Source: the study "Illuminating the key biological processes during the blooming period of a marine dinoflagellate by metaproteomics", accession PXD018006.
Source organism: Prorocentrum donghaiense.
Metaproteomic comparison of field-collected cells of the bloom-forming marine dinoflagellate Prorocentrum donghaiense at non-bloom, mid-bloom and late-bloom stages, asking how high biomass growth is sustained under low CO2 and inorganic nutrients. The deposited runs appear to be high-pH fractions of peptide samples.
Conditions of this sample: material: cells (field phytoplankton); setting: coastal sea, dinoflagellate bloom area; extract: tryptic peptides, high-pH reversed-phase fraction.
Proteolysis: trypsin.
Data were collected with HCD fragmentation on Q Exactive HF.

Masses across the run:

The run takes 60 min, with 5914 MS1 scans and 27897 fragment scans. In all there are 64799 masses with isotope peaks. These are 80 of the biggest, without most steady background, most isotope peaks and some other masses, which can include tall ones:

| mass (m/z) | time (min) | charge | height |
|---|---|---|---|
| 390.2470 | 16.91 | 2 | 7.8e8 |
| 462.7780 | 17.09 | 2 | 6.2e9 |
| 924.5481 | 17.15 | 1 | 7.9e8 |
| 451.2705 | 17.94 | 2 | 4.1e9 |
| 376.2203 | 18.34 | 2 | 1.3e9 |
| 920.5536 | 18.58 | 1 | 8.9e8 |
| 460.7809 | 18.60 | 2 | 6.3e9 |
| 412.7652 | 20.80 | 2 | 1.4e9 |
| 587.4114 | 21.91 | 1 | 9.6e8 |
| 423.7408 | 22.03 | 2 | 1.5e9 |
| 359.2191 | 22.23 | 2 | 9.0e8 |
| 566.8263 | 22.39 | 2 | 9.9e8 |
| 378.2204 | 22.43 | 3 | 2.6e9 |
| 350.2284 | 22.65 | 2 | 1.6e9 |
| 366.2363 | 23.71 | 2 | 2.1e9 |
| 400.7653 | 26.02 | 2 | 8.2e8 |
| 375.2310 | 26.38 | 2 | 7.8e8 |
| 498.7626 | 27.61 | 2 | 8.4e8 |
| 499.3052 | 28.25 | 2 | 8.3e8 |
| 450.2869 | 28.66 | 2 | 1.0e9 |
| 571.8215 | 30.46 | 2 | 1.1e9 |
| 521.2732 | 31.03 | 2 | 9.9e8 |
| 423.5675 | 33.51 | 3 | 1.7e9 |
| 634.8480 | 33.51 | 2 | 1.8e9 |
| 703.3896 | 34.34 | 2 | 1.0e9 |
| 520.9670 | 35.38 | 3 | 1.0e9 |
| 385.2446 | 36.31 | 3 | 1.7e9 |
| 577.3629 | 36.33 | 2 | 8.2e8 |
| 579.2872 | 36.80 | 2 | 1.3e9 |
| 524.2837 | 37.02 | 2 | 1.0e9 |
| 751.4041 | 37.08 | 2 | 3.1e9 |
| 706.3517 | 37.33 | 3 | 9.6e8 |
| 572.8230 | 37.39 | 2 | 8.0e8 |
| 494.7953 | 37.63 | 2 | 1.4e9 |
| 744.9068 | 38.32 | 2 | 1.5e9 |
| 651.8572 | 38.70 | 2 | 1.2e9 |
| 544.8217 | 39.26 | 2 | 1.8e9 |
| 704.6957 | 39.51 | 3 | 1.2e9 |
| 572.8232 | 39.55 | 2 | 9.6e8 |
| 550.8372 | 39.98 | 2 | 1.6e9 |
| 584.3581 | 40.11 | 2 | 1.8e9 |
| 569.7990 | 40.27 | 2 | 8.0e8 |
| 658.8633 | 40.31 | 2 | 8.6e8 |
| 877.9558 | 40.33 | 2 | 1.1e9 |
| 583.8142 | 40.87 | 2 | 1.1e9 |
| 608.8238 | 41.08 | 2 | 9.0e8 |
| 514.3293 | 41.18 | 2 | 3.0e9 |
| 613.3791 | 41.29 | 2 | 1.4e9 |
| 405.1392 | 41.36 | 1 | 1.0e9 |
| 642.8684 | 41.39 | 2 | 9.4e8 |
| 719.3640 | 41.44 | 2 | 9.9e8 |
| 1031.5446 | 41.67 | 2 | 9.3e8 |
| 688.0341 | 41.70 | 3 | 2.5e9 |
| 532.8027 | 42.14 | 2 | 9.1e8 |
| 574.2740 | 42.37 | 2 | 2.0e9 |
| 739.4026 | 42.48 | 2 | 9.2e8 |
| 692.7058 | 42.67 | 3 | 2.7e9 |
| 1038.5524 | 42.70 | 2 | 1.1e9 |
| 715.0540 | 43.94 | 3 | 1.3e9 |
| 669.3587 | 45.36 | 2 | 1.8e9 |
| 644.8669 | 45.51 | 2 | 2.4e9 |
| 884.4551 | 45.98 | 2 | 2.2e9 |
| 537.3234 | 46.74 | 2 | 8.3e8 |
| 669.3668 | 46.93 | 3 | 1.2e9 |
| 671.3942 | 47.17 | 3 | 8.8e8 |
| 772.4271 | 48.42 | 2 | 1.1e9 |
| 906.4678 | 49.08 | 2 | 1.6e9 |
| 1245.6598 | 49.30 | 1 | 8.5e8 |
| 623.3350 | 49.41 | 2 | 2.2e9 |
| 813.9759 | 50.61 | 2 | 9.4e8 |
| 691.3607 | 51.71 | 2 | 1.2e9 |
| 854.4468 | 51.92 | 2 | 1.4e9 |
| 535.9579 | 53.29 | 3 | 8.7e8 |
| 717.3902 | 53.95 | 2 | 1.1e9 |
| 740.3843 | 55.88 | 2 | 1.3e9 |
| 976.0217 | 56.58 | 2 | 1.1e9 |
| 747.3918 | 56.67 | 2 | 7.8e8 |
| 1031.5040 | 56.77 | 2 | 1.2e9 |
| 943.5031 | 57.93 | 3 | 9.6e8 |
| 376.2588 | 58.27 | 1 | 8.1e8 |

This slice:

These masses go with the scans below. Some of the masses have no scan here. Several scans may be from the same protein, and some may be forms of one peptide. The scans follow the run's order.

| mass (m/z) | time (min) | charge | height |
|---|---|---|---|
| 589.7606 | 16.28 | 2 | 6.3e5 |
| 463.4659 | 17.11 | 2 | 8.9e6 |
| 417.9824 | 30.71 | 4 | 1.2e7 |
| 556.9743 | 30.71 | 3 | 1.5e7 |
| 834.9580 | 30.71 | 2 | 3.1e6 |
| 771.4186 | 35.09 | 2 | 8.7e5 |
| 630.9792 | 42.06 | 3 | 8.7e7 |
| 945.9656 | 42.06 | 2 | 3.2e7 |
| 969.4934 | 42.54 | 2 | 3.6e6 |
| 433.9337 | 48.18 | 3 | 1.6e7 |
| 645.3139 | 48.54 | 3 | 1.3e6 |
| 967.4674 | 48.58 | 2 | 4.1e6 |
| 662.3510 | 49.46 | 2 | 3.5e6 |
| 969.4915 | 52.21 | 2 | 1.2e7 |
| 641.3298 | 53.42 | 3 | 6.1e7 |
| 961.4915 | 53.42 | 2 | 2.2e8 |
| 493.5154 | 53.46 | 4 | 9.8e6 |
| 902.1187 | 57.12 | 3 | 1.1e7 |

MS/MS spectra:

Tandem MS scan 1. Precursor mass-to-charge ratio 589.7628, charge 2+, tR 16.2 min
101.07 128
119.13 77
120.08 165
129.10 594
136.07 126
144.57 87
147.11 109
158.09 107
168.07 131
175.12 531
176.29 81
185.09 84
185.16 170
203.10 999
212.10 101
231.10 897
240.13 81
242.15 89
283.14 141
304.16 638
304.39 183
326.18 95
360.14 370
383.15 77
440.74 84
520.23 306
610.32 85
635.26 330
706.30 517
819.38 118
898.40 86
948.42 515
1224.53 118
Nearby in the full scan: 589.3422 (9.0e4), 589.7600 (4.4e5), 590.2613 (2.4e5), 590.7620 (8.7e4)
First choice: TEELADTDER
ID confidence: 99%
Protein: Uncharacterized protein (PCOR1329_LOCUS43130, A0ABN9TWZ5, Prorocentrum cordatum)
Fragment assignments:
y1 175.12
y2 304.16
y4 520.23
y5 635.26
y6 706.30
y7 819.38
y8 948.42
b2 231.10
b3 360.14
y1-17 158.09
a2 203.10

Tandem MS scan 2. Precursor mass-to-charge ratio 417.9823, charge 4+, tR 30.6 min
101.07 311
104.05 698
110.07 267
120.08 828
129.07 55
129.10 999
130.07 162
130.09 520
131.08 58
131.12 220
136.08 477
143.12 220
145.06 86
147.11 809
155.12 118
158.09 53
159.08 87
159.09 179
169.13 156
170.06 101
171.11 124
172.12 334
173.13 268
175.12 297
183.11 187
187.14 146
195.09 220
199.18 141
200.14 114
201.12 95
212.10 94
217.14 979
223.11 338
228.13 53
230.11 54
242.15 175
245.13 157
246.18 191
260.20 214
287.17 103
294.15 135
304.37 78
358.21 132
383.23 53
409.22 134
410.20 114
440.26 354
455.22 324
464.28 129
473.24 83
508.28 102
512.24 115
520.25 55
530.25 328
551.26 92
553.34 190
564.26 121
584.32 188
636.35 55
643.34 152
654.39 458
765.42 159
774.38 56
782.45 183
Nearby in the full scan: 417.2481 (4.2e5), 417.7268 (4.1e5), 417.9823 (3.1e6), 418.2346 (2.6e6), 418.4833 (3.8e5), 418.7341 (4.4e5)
First choice: KSAAN(+0.98)GIMLQTIGHVK
ID confidence: 98%
Protein: Mitochondrial carrier protein (PCOR1329_LOCUS9271, A0ABN9QA02, Prorocentrum cordatum)
Fragment assignments:
y1 147.11
y2 246.18
y3 383.23
y4 440.26
y5 553.34
y6 654.39
y7 782.45
b3 287.17
b4 358.21
b5 473.24
b6 530.25
b7 643.34
b8 774.38
y1-18 129.10
y1-17 130.09
y7-17 765.42
b5-18 455.22
b6-18 512.24
int. SAA-18 212.10
int. SAA 230.11
int. GHV 294.15
int. TIGH 409.22
immonium Q 101.07
immonium M 104.05
immonium H 110.07

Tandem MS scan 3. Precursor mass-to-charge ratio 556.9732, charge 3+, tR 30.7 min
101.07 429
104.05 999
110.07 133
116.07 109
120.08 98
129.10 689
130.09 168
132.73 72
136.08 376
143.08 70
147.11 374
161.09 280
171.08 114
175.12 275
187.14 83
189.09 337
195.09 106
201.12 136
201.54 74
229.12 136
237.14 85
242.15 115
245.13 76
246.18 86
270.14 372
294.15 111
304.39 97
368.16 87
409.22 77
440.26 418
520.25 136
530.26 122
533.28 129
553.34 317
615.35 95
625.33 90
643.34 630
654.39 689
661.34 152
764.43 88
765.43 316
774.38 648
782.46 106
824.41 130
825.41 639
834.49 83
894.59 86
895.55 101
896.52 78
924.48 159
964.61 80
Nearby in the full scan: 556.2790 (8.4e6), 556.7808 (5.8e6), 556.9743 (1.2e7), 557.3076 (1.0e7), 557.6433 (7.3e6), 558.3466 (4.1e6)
Same neutral mass as scan 2, at another charge and at about the same time. Shared peaks include that scan's b7, b8, y1, y2, y4, y5, y6 and y7.
First choice: KSAAN(+0.98)GIMLQTIGHVK
ID confidence: 80%
Alternative assignments: something else (prob. 20%)
Protein: Mitochondrial carrier protein (PCOR1329_LOCUS9271, A0ABN9QA02, Prorocentrum cordatum), if the peptide is right
Fragment assignments:
y1 147.11
y2 246.18
y4 440.26
y5 553.34
y6 654.39
y7 782.46
b6 530.26
b7 643.34
b8 774.38
y1-18 129.10
y1-17 130.09
y7-17 765.43
b3-17 270.14
b7-18 625.33
a7 615.35
int. AA 143.08
int. GH 195.09
int. HV 237.14
int. LQ 242.15
int. IM 245.13
int. GHV 294.15
int. TIGH 409.22
immonium Q 101.07
immonium M 104.05
immonium H 110.07

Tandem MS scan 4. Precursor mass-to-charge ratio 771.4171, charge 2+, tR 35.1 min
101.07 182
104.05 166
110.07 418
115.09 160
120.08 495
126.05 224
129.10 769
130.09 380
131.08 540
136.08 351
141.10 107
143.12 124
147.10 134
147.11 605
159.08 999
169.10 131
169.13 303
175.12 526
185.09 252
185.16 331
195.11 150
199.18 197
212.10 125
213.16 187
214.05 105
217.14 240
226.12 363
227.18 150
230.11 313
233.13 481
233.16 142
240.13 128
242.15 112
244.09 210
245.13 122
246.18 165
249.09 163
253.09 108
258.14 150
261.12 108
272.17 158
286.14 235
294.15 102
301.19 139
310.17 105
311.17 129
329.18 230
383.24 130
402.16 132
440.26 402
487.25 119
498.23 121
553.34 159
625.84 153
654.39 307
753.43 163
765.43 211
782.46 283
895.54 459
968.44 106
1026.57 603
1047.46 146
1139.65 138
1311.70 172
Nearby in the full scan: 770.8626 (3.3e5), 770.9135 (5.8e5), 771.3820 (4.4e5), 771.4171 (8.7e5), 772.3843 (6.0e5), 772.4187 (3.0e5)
First choice: SAAN(+0.98)GIMLQTIGHVK with an M+1 precursor
ID confidence: 90%
Protein: Mitochondrial carrier protein (PCOR1329_LOCUS9271, A0ABN9QA02, Prorocentrum cordatum)
Fragment assignments:
y1 147.11
y2 246.18
y3 383.24
y4 440.26
y5 553.34
y6 654.39
y7 782.46
y8 895.54
y9 1026.57
y10 1139.65
y12 1311.70
b2 159.08
b3 230.11
b5 402.16
y1-18 129.10
y1-17 130.09
y7-17 765.43
b3-18 212.10
a2 131.08
int. IM-28 217.14
int. LQ 242.15
int. AN(+0.98)G 244.09
int. IM 245.13
int. N(+0.98)GI 286.14
int. GHV 294.15
immonium Q 101.07
immonium M 104.05
immonium H 110.07

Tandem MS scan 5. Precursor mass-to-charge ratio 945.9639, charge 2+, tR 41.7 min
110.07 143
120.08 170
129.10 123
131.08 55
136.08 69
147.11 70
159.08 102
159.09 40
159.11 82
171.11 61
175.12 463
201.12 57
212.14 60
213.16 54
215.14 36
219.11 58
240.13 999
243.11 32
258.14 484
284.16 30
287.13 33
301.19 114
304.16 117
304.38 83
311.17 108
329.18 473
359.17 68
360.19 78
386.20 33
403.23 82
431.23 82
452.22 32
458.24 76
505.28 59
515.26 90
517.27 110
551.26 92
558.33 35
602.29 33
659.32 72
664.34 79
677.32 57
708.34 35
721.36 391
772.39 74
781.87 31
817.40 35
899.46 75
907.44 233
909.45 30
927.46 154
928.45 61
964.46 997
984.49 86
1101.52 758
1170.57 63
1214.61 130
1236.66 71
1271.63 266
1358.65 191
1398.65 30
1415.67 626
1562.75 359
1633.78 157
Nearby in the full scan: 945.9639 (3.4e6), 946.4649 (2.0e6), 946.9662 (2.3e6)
First choice: GTVAFGSGLHGWGFNVER
ID confidence: 99%
Protein: Tr-type G domain-containing protein (PCOR1329_LOCUS72743, A0ABN9X609, Prorocentrum cordatum)
Fragment assignments:
y1 175.12
y2 304.16
y3 403.23
y4 517.27
y5 664.34
y6 721.36
y7 907.44
y8 964.46
y9 1101.52
y9^2+ 551.26
y10 1214.61
y11 1271.63
y12 1358.65
y13 1415.67
y13^2+ 708.34
y14 1562.75
y14^2+ 781.87
y15 1633.78
y15^2+ 817.40
b2 159.08
b3 258.14
b4 329.18
b8 677.32
b10 927.46
b11 984.49
b12 1170.57
y2-17 287.13
y3-17 386.20
y13-17 1398.65
b3-18 240.13
b4-18 311.17
b5-18 458.24
b6-18 515.26
b7-18 602.29
b8-18 659.32
b9-18 772.39
b10-18 909.45
a2 131.08
a4 301.19
int. VA 171.11
int. TV 201.12
int. AF 219.11
immonium H 110.07
immonium F 120.08
immonium W 159.09

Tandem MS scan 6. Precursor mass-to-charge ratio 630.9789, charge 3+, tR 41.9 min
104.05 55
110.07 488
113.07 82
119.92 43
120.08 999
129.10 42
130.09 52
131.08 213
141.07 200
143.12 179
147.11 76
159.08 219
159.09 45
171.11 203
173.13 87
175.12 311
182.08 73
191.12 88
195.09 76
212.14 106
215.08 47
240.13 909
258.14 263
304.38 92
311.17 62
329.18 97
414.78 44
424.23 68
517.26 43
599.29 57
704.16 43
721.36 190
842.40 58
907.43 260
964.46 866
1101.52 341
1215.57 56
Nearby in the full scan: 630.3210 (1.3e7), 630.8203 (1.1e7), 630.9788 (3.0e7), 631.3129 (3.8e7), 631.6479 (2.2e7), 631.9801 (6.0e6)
Same neutral mass as scan 5, at another charge and at about the same time. The peaks in common include that scan's b2, b3, b4, y1, y6, y7, y8 and y9.
First choice: GTVAFGSGLHGWGFNVER
ID confidence: 99%
Protein: Tr-type G domain-containing protein (PCOR1329_LOCUS72743, A0ABN9X609, Prorocentrum cordatum)
Fragment assignments:
y1 175.12
y6 721.36
y7 907.43
y8 964.46
y9 1101.52
b2 159.08
b3 258.14
b4 329.18
y10-17^2+ 599.29
b2-18 141.07
b3-18 240.13
b4-18 311.17
a2 131.08
int. VA-28 143.12
int. VA 171.11
int. HG 195.09
immonium H 110.07
immonium F 120.08
immonium W 159.09

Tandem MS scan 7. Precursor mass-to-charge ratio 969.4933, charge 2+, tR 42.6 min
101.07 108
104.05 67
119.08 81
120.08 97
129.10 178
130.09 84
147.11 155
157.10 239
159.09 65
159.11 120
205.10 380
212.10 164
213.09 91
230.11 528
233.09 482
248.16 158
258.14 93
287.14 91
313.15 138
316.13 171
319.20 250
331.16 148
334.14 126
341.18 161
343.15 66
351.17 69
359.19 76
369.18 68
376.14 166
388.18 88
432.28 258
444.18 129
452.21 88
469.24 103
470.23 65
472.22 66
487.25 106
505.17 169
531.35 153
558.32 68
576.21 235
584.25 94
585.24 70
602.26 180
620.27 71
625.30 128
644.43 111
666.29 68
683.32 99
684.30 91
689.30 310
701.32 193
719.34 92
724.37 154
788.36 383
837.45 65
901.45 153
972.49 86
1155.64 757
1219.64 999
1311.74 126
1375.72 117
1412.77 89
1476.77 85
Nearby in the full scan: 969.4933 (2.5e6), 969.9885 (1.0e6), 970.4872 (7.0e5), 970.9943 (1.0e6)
First choice: unidentified

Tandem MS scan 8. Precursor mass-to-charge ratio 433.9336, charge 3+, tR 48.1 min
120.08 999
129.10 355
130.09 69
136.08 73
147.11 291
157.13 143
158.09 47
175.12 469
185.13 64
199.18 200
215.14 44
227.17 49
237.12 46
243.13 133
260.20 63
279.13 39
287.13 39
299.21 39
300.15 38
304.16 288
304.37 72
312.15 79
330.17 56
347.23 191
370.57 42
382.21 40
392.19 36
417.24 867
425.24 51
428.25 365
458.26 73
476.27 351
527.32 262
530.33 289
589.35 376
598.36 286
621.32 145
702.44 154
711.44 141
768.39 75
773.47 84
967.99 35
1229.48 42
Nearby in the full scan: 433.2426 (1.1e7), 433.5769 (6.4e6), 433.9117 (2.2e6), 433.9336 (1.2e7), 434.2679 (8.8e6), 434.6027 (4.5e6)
First choice: not identified

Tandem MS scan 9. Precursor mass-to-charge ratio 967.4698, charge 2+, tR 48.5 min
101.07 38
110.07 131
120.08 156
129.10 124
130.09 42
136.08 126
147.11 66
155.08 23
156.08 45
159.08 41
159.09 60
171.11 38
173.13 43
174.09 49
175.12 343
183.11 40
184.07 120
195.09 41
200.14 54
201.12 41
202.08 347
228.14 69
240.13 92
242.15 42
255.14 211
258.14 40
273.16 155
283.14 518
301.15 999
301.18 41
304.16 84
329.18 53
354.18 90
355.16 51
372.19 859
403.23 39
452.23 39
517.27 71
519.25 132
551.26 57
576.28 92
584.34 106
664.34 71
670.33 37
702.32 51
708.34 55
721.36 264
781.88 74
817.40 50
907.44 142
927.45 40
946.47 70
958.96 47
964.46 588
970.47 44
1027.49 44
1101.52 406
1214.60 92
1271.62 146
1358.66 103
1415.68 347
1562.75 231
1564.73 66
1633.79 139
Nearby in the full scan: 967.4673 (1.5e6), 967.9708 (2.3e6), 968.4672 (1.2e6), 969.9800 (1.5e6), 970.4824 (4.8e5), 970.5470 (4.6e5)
Compared with scan 6, the neutral mass is about 43.01 Da heavier. Shared peaks include that scan's y1, y6, y7, y8 and y9. Moved by the same mass: scan 6's b2 to 202.08, b3 to 301.15, b4 to 372.19.
First choice: (+43.01)-GTVAFGSGLHGWGFNVER
ID confidence: 90%
Protein: Tr-type G domain-containing protein (PCOR1329_LOCUS72743, A0ABN9X609, Prorocentrum cordatum)
Fragment assignments:
y1 175.12
y2 304.16
y3 403.23
y4 517.27
y5 664.34
y6 721.36
y7 907.44
y8 964.46
y9 1101.52
y9^2+ 551.26
y10 1214.60
y11 1271.62
y12 1358.66
y13 1415.68
y13^2+ 708.34
y14 1562.75
y14^2+ 781.88
y15 1633.79
y15^2+ 817.40
b2 202.08
b3 301.15
b4 372.19
b5 519.25
b6 576.28
b10 970.47
b11 1027.49
b2-18 184.07
b3-18 283.14
b4-18 354.18
b8-18 702.32
a2 174.09
a3 273.16
p-17^2+ 958.96
int. VA 171.11
int. TV-28 173.13
int. TV-18 183.11
int. HG 195.09
int. TV 201.12
int. SGL-18 240.13
int. SGL 258.14
immonium H 110.07
immonium F 120.08
immonium W 159.09

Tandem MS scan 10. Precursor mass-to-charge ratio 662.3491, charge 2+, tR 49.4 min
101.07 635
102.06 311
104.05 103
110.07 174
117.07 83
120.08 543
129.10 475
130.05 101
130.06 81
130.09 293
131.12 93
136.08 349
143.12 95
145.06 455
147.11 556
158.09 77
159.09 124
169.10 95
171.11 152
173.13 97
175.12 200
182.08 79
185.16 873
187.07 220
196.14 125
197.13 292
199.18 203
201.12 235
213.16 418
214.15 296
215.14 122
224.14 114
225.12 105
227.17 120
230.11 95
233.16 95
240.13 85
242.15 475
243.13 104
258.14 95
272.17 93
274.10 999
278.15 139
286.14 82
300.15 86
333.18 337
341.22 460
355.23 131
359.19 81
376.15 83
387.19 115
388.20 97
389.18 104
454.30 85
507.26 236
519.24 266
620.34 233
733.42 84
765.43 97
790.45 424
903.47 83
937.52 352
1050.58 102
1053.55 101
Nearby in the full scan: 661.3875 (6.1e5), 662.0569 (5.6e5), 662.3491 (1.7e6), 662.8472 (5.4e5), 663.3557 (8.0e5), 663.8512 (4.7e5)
First choice: SGEIFGILTQMK
ID confidence: 99%
Protein: Uncharacterized protein (PCOR1329_LOCUS43130, A0ABN9TWZ5, Prorocentrum cordatum)
Fragment assignments:
y1 147.11
y2 278.15
y4 507.26
y5 620.34
y6 733.42
y7 790.45
y8 937.52
b2 145.06
b3 274.10
b4 387.19
y1-18 129.10
y1-17 130.09
y3-18 388.20
y3-17 389.18
a2 117.07
a4 359.19
int. GEI 300.15
immonium Q 101.07
immonium E 102.06
immonium M 104.05
immonium F 120.08

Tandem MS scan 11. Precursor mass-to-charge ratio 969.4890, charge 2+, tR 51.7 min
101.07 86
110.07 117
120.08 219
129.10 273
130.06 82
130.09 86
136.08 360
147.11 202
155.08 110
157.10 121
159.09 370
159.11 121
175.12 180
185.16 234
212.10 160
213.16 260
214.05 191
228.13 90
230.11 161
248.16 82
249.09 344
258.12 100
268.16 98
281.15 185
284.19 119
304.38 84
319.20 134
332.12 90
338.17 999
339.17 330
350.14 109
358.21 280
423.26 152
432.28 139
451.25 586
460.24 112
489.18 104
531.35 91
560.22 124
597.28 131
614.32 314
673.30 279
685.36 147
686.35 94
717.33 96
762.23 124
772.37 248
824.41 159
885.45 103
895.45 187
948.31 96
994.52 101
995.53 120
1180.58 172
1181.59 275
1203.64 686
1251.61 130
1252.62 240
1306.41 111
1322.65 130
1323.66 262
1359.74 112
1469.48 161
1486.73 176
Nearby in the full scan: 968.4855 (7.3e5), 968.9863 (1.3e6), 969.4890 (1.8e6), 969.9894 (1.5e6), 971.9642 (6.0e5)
First choice: no reliable match

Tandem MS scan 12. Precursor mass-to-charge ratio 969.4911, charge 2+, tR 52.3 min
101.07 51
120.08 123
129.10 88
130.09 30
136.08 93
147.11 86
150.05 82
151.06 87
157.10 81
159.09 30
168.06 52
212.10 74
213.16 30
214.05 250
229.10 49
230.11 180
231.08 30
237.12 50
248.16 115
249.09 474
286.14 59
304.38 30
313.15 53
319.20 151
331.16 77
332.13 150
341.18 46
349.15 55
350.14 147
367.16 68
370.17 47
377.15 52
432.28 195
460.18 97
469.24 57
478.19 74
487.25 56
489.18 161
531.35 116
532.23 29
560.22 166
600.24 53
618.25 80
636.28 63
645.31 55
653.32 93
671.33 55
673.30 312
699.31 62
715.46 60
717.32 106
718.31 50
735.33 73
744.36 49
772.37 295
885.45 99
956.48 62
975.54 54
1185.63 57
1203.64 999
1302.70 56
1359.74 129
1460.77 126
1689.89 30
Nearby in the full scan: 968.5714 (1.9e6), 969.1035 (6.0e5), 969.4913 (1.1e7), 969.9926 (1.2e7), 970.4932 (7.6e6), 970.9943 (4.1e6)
First choice: no confident match

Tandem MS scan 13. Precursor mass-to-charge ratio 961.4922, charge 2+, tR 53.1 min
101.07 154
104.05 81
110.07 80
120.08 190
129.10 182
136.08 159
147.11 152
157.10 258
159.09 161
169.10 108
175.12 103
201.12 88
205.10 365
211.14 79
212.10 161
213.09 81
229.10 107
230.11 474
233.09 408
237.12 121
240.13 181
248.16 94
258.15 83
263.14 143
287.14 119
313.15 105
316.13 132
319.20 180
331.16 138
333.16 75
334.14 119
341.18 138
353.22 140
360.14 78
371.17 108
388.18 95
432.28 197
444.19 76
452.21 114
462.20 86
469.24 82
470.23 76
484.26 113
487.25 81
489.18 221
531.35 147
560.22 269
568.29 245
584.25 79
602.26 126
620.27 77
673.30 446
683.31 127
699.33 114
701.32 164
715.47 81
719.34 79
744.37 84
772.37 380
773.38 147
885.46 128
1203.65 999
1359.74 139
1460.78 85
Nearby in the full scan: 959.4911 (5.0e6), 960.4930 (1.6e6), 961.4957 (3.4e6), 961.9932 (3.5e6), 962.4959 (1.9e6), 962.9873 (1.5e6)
First choice: unassigned

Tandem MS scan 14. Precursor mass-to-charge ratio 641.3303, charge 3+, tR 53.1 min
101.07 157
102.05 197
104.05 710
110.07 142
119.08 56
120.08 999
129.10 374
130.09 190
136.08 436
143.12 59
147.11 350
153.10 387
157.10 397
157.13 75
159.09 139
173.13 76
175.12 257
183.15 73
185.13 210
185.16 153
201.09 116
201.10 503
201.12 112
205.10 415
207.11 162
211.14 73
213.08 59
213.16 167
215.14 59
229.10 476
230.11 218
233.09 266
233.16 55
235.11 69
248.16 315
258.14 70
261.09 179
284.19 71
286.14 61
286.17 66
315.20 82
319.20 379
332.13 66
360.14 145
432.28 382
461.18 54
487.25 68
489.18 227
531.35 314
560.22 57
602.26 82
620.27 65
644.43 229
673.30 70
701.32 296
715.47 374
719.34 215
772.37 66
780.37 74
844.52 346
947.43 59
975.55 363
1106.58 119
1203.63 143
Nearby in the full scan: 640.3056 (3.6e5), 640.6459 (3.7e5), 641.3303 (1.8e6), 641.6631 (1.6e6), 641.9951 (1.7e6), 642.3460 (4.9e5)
First choice: unassigned

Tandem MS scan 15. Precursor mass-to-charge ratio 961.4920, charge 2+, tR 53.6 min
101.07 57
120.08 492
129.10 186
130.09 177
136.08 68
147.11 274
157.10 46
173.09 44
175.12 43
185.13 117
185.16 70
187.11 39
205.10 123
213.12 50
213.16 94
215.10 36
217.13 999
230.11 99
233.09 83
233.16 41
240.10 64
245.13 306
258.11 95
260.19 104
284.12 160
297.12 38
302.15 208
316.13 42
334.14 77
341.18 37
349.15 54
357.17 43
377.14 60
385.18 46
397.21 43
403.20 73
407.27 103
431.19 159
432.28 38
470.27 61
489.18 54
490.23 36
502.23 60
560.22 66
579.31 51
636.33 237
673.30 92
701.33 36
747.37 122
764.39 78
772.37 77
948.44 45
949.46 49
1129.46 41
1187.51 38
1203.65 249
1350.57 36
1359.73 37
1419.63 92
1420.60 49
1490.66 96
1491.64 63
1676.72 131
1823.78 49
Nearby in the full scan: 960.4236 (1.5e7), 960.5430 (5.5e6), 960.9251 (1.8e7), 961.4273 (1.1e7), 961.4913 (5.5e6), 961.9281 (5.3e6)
First choice: none found

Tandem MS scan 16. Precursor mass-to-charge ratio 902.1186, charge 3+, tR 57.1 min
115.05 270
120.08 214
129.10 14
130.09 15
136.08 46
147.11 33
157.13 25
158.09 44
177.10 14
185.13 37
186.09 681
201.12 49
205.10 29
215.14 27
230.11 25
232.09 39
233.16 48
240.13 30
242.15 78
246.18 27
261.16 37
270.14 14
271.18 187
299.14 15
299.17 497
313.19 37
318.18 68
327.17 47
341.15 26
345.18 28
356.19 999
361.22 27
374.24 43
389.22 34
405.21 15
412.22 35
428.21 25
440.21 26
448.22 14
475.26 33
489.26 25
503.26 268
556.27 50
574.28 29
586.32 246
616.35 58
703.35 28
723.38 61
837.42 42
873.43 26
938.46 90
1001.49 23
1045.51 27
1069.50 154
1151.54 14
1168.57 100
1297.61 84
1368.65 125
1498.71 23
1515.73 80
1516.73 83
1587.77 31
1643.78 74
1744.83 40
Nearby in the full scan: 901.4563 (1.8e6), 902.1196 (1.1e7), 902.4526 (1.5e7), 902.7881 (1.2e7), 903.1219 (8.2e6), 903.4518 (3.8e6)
First choice: (+43.01)-AALGFISGSLTGAFAEVMTNHPDQVK
ID confidence: 90%
Protein: a variant or close relative of Mitochondrial carrier protein (PCOR1329_LOCUS9271, A0ABN9QA02, Prorocentrum cordatum)
Fragment assignments:
y1 147.11
y2 246.18
y3 374.24
y4 489.26
y5 586.32
y6 723.38
y7 837.42
y8 938.46
y9 1069.50
y10 1168.57
y11 1297.61
y12 1368.65
y13 1515.73
y15 1643.78
y16 1744.83
y19^2+ 1001.49
b1 115.05
b2 186.09
b3 299.17
b4 356.19
b5 503.26
b6 616.35
y1-18 129.10
y1-17 130.09
y10-17 1151.54
a2 158.09
a3 271.18
a5 475.26
int. AL-28 157.13
int. GF-28 177.10
int. AL 185.13
int. IS 201.12
int. GF 205.10
int. LT 215.14
int. TGA 230.11
int. SGS 232.09
int. FI-28 233.16
int. ALG 242.15
int. FI 261.16
int. LGF 318.18
int. PDQ 341.15
int. ISGS 345.18
int. ALGF 389.22
int. GFIS 405.21
int. PDQV 440.21
immonium F 120.08
y13 iso1 1516.73

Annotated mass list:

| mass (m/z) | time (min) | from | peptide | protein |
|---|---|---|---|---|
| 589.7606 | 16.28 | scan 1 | TEELADTDER | Uncharacterized protein (A0ABN9TWZ5) |
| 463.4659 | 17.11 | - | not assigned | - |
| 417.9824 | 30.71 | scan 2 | KSAAN(+0.98)GIMLQTIGHVK | Mitochondrial carrier protein (A0ABN9QA02) |
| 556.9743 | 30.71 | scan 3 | KSAAN(+0.98)GIMLQTIGHVK (uncertain) | Mitochondrial carrier protein (A0ABN9QA02), if the peptide is right |
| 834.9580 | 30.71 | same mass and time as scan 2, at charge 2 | KSAAN(+0.98)GIMLQTIGHVK | Mitochondrial carrier protein (A0ABN9QA02) |
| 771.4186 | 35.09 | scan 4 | SAAN(+0.98)GIMLQTIGHVK with an M+1 precursor | Mitochondrial carrier protein (A0ABN9QA02) |
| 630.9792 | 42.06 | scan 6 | GTVAFGSGLHGWGFNVER | Tr-type G domain-containing protein (A0ABN9X609) |
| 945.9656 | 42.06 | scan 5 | GTVAFGSGLHGWGFNVER | Tr-type G domain-containing protein (A0ABN9X609) |
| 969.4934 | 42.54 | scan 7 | not assigned | - |
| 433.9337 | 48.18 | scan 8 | not assigned | - |
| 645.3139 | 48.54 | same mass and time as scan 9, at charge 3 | (+43.01)-GTVAFGSGLHGWGFNVER | Tr-type G domain-containing protein (A0ABN9X609) |
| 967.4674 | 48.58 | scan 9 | (+43.01)-GTVAFGSGLHGWGFNVER | Tr-type G domain-containing protein (A0ABN9X609) |
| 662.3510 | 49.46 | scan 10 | SGEIFGILTQMK | Uncharacterized protein (A0ABN9TWZ5) |
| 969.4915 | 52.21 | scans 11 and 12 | not assigned | - |
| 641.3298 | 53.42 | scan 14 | not assigned | - |
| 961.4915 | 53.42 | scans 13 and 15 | not assigned | - |
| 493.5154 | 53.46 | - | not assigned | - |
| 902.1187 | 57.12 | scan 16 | (+43.01)-AALGFISGSLTGAFAEVMTNHPDQVK | a variant or close relative of Mitochondrial carrier protein (A0ABN9QA02) |

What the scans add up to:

- Scans 1 and 10: 2 peptides of Uncharacterized protein (PCOR1329_LOCUS43130, A0ABN9TWZ5, Prorocentrum cordatum). These scans cover residues 171-182 and 225-234 of its 481 residues.
- Scans 2, 4 and 16: 3 peptides of Mitochondrial carrier protein (PCOR1329_LOCUS9271, A0ABN9QA02, Prorocentrum cordatum) or of its close relatives. Scan 3 may belong here too.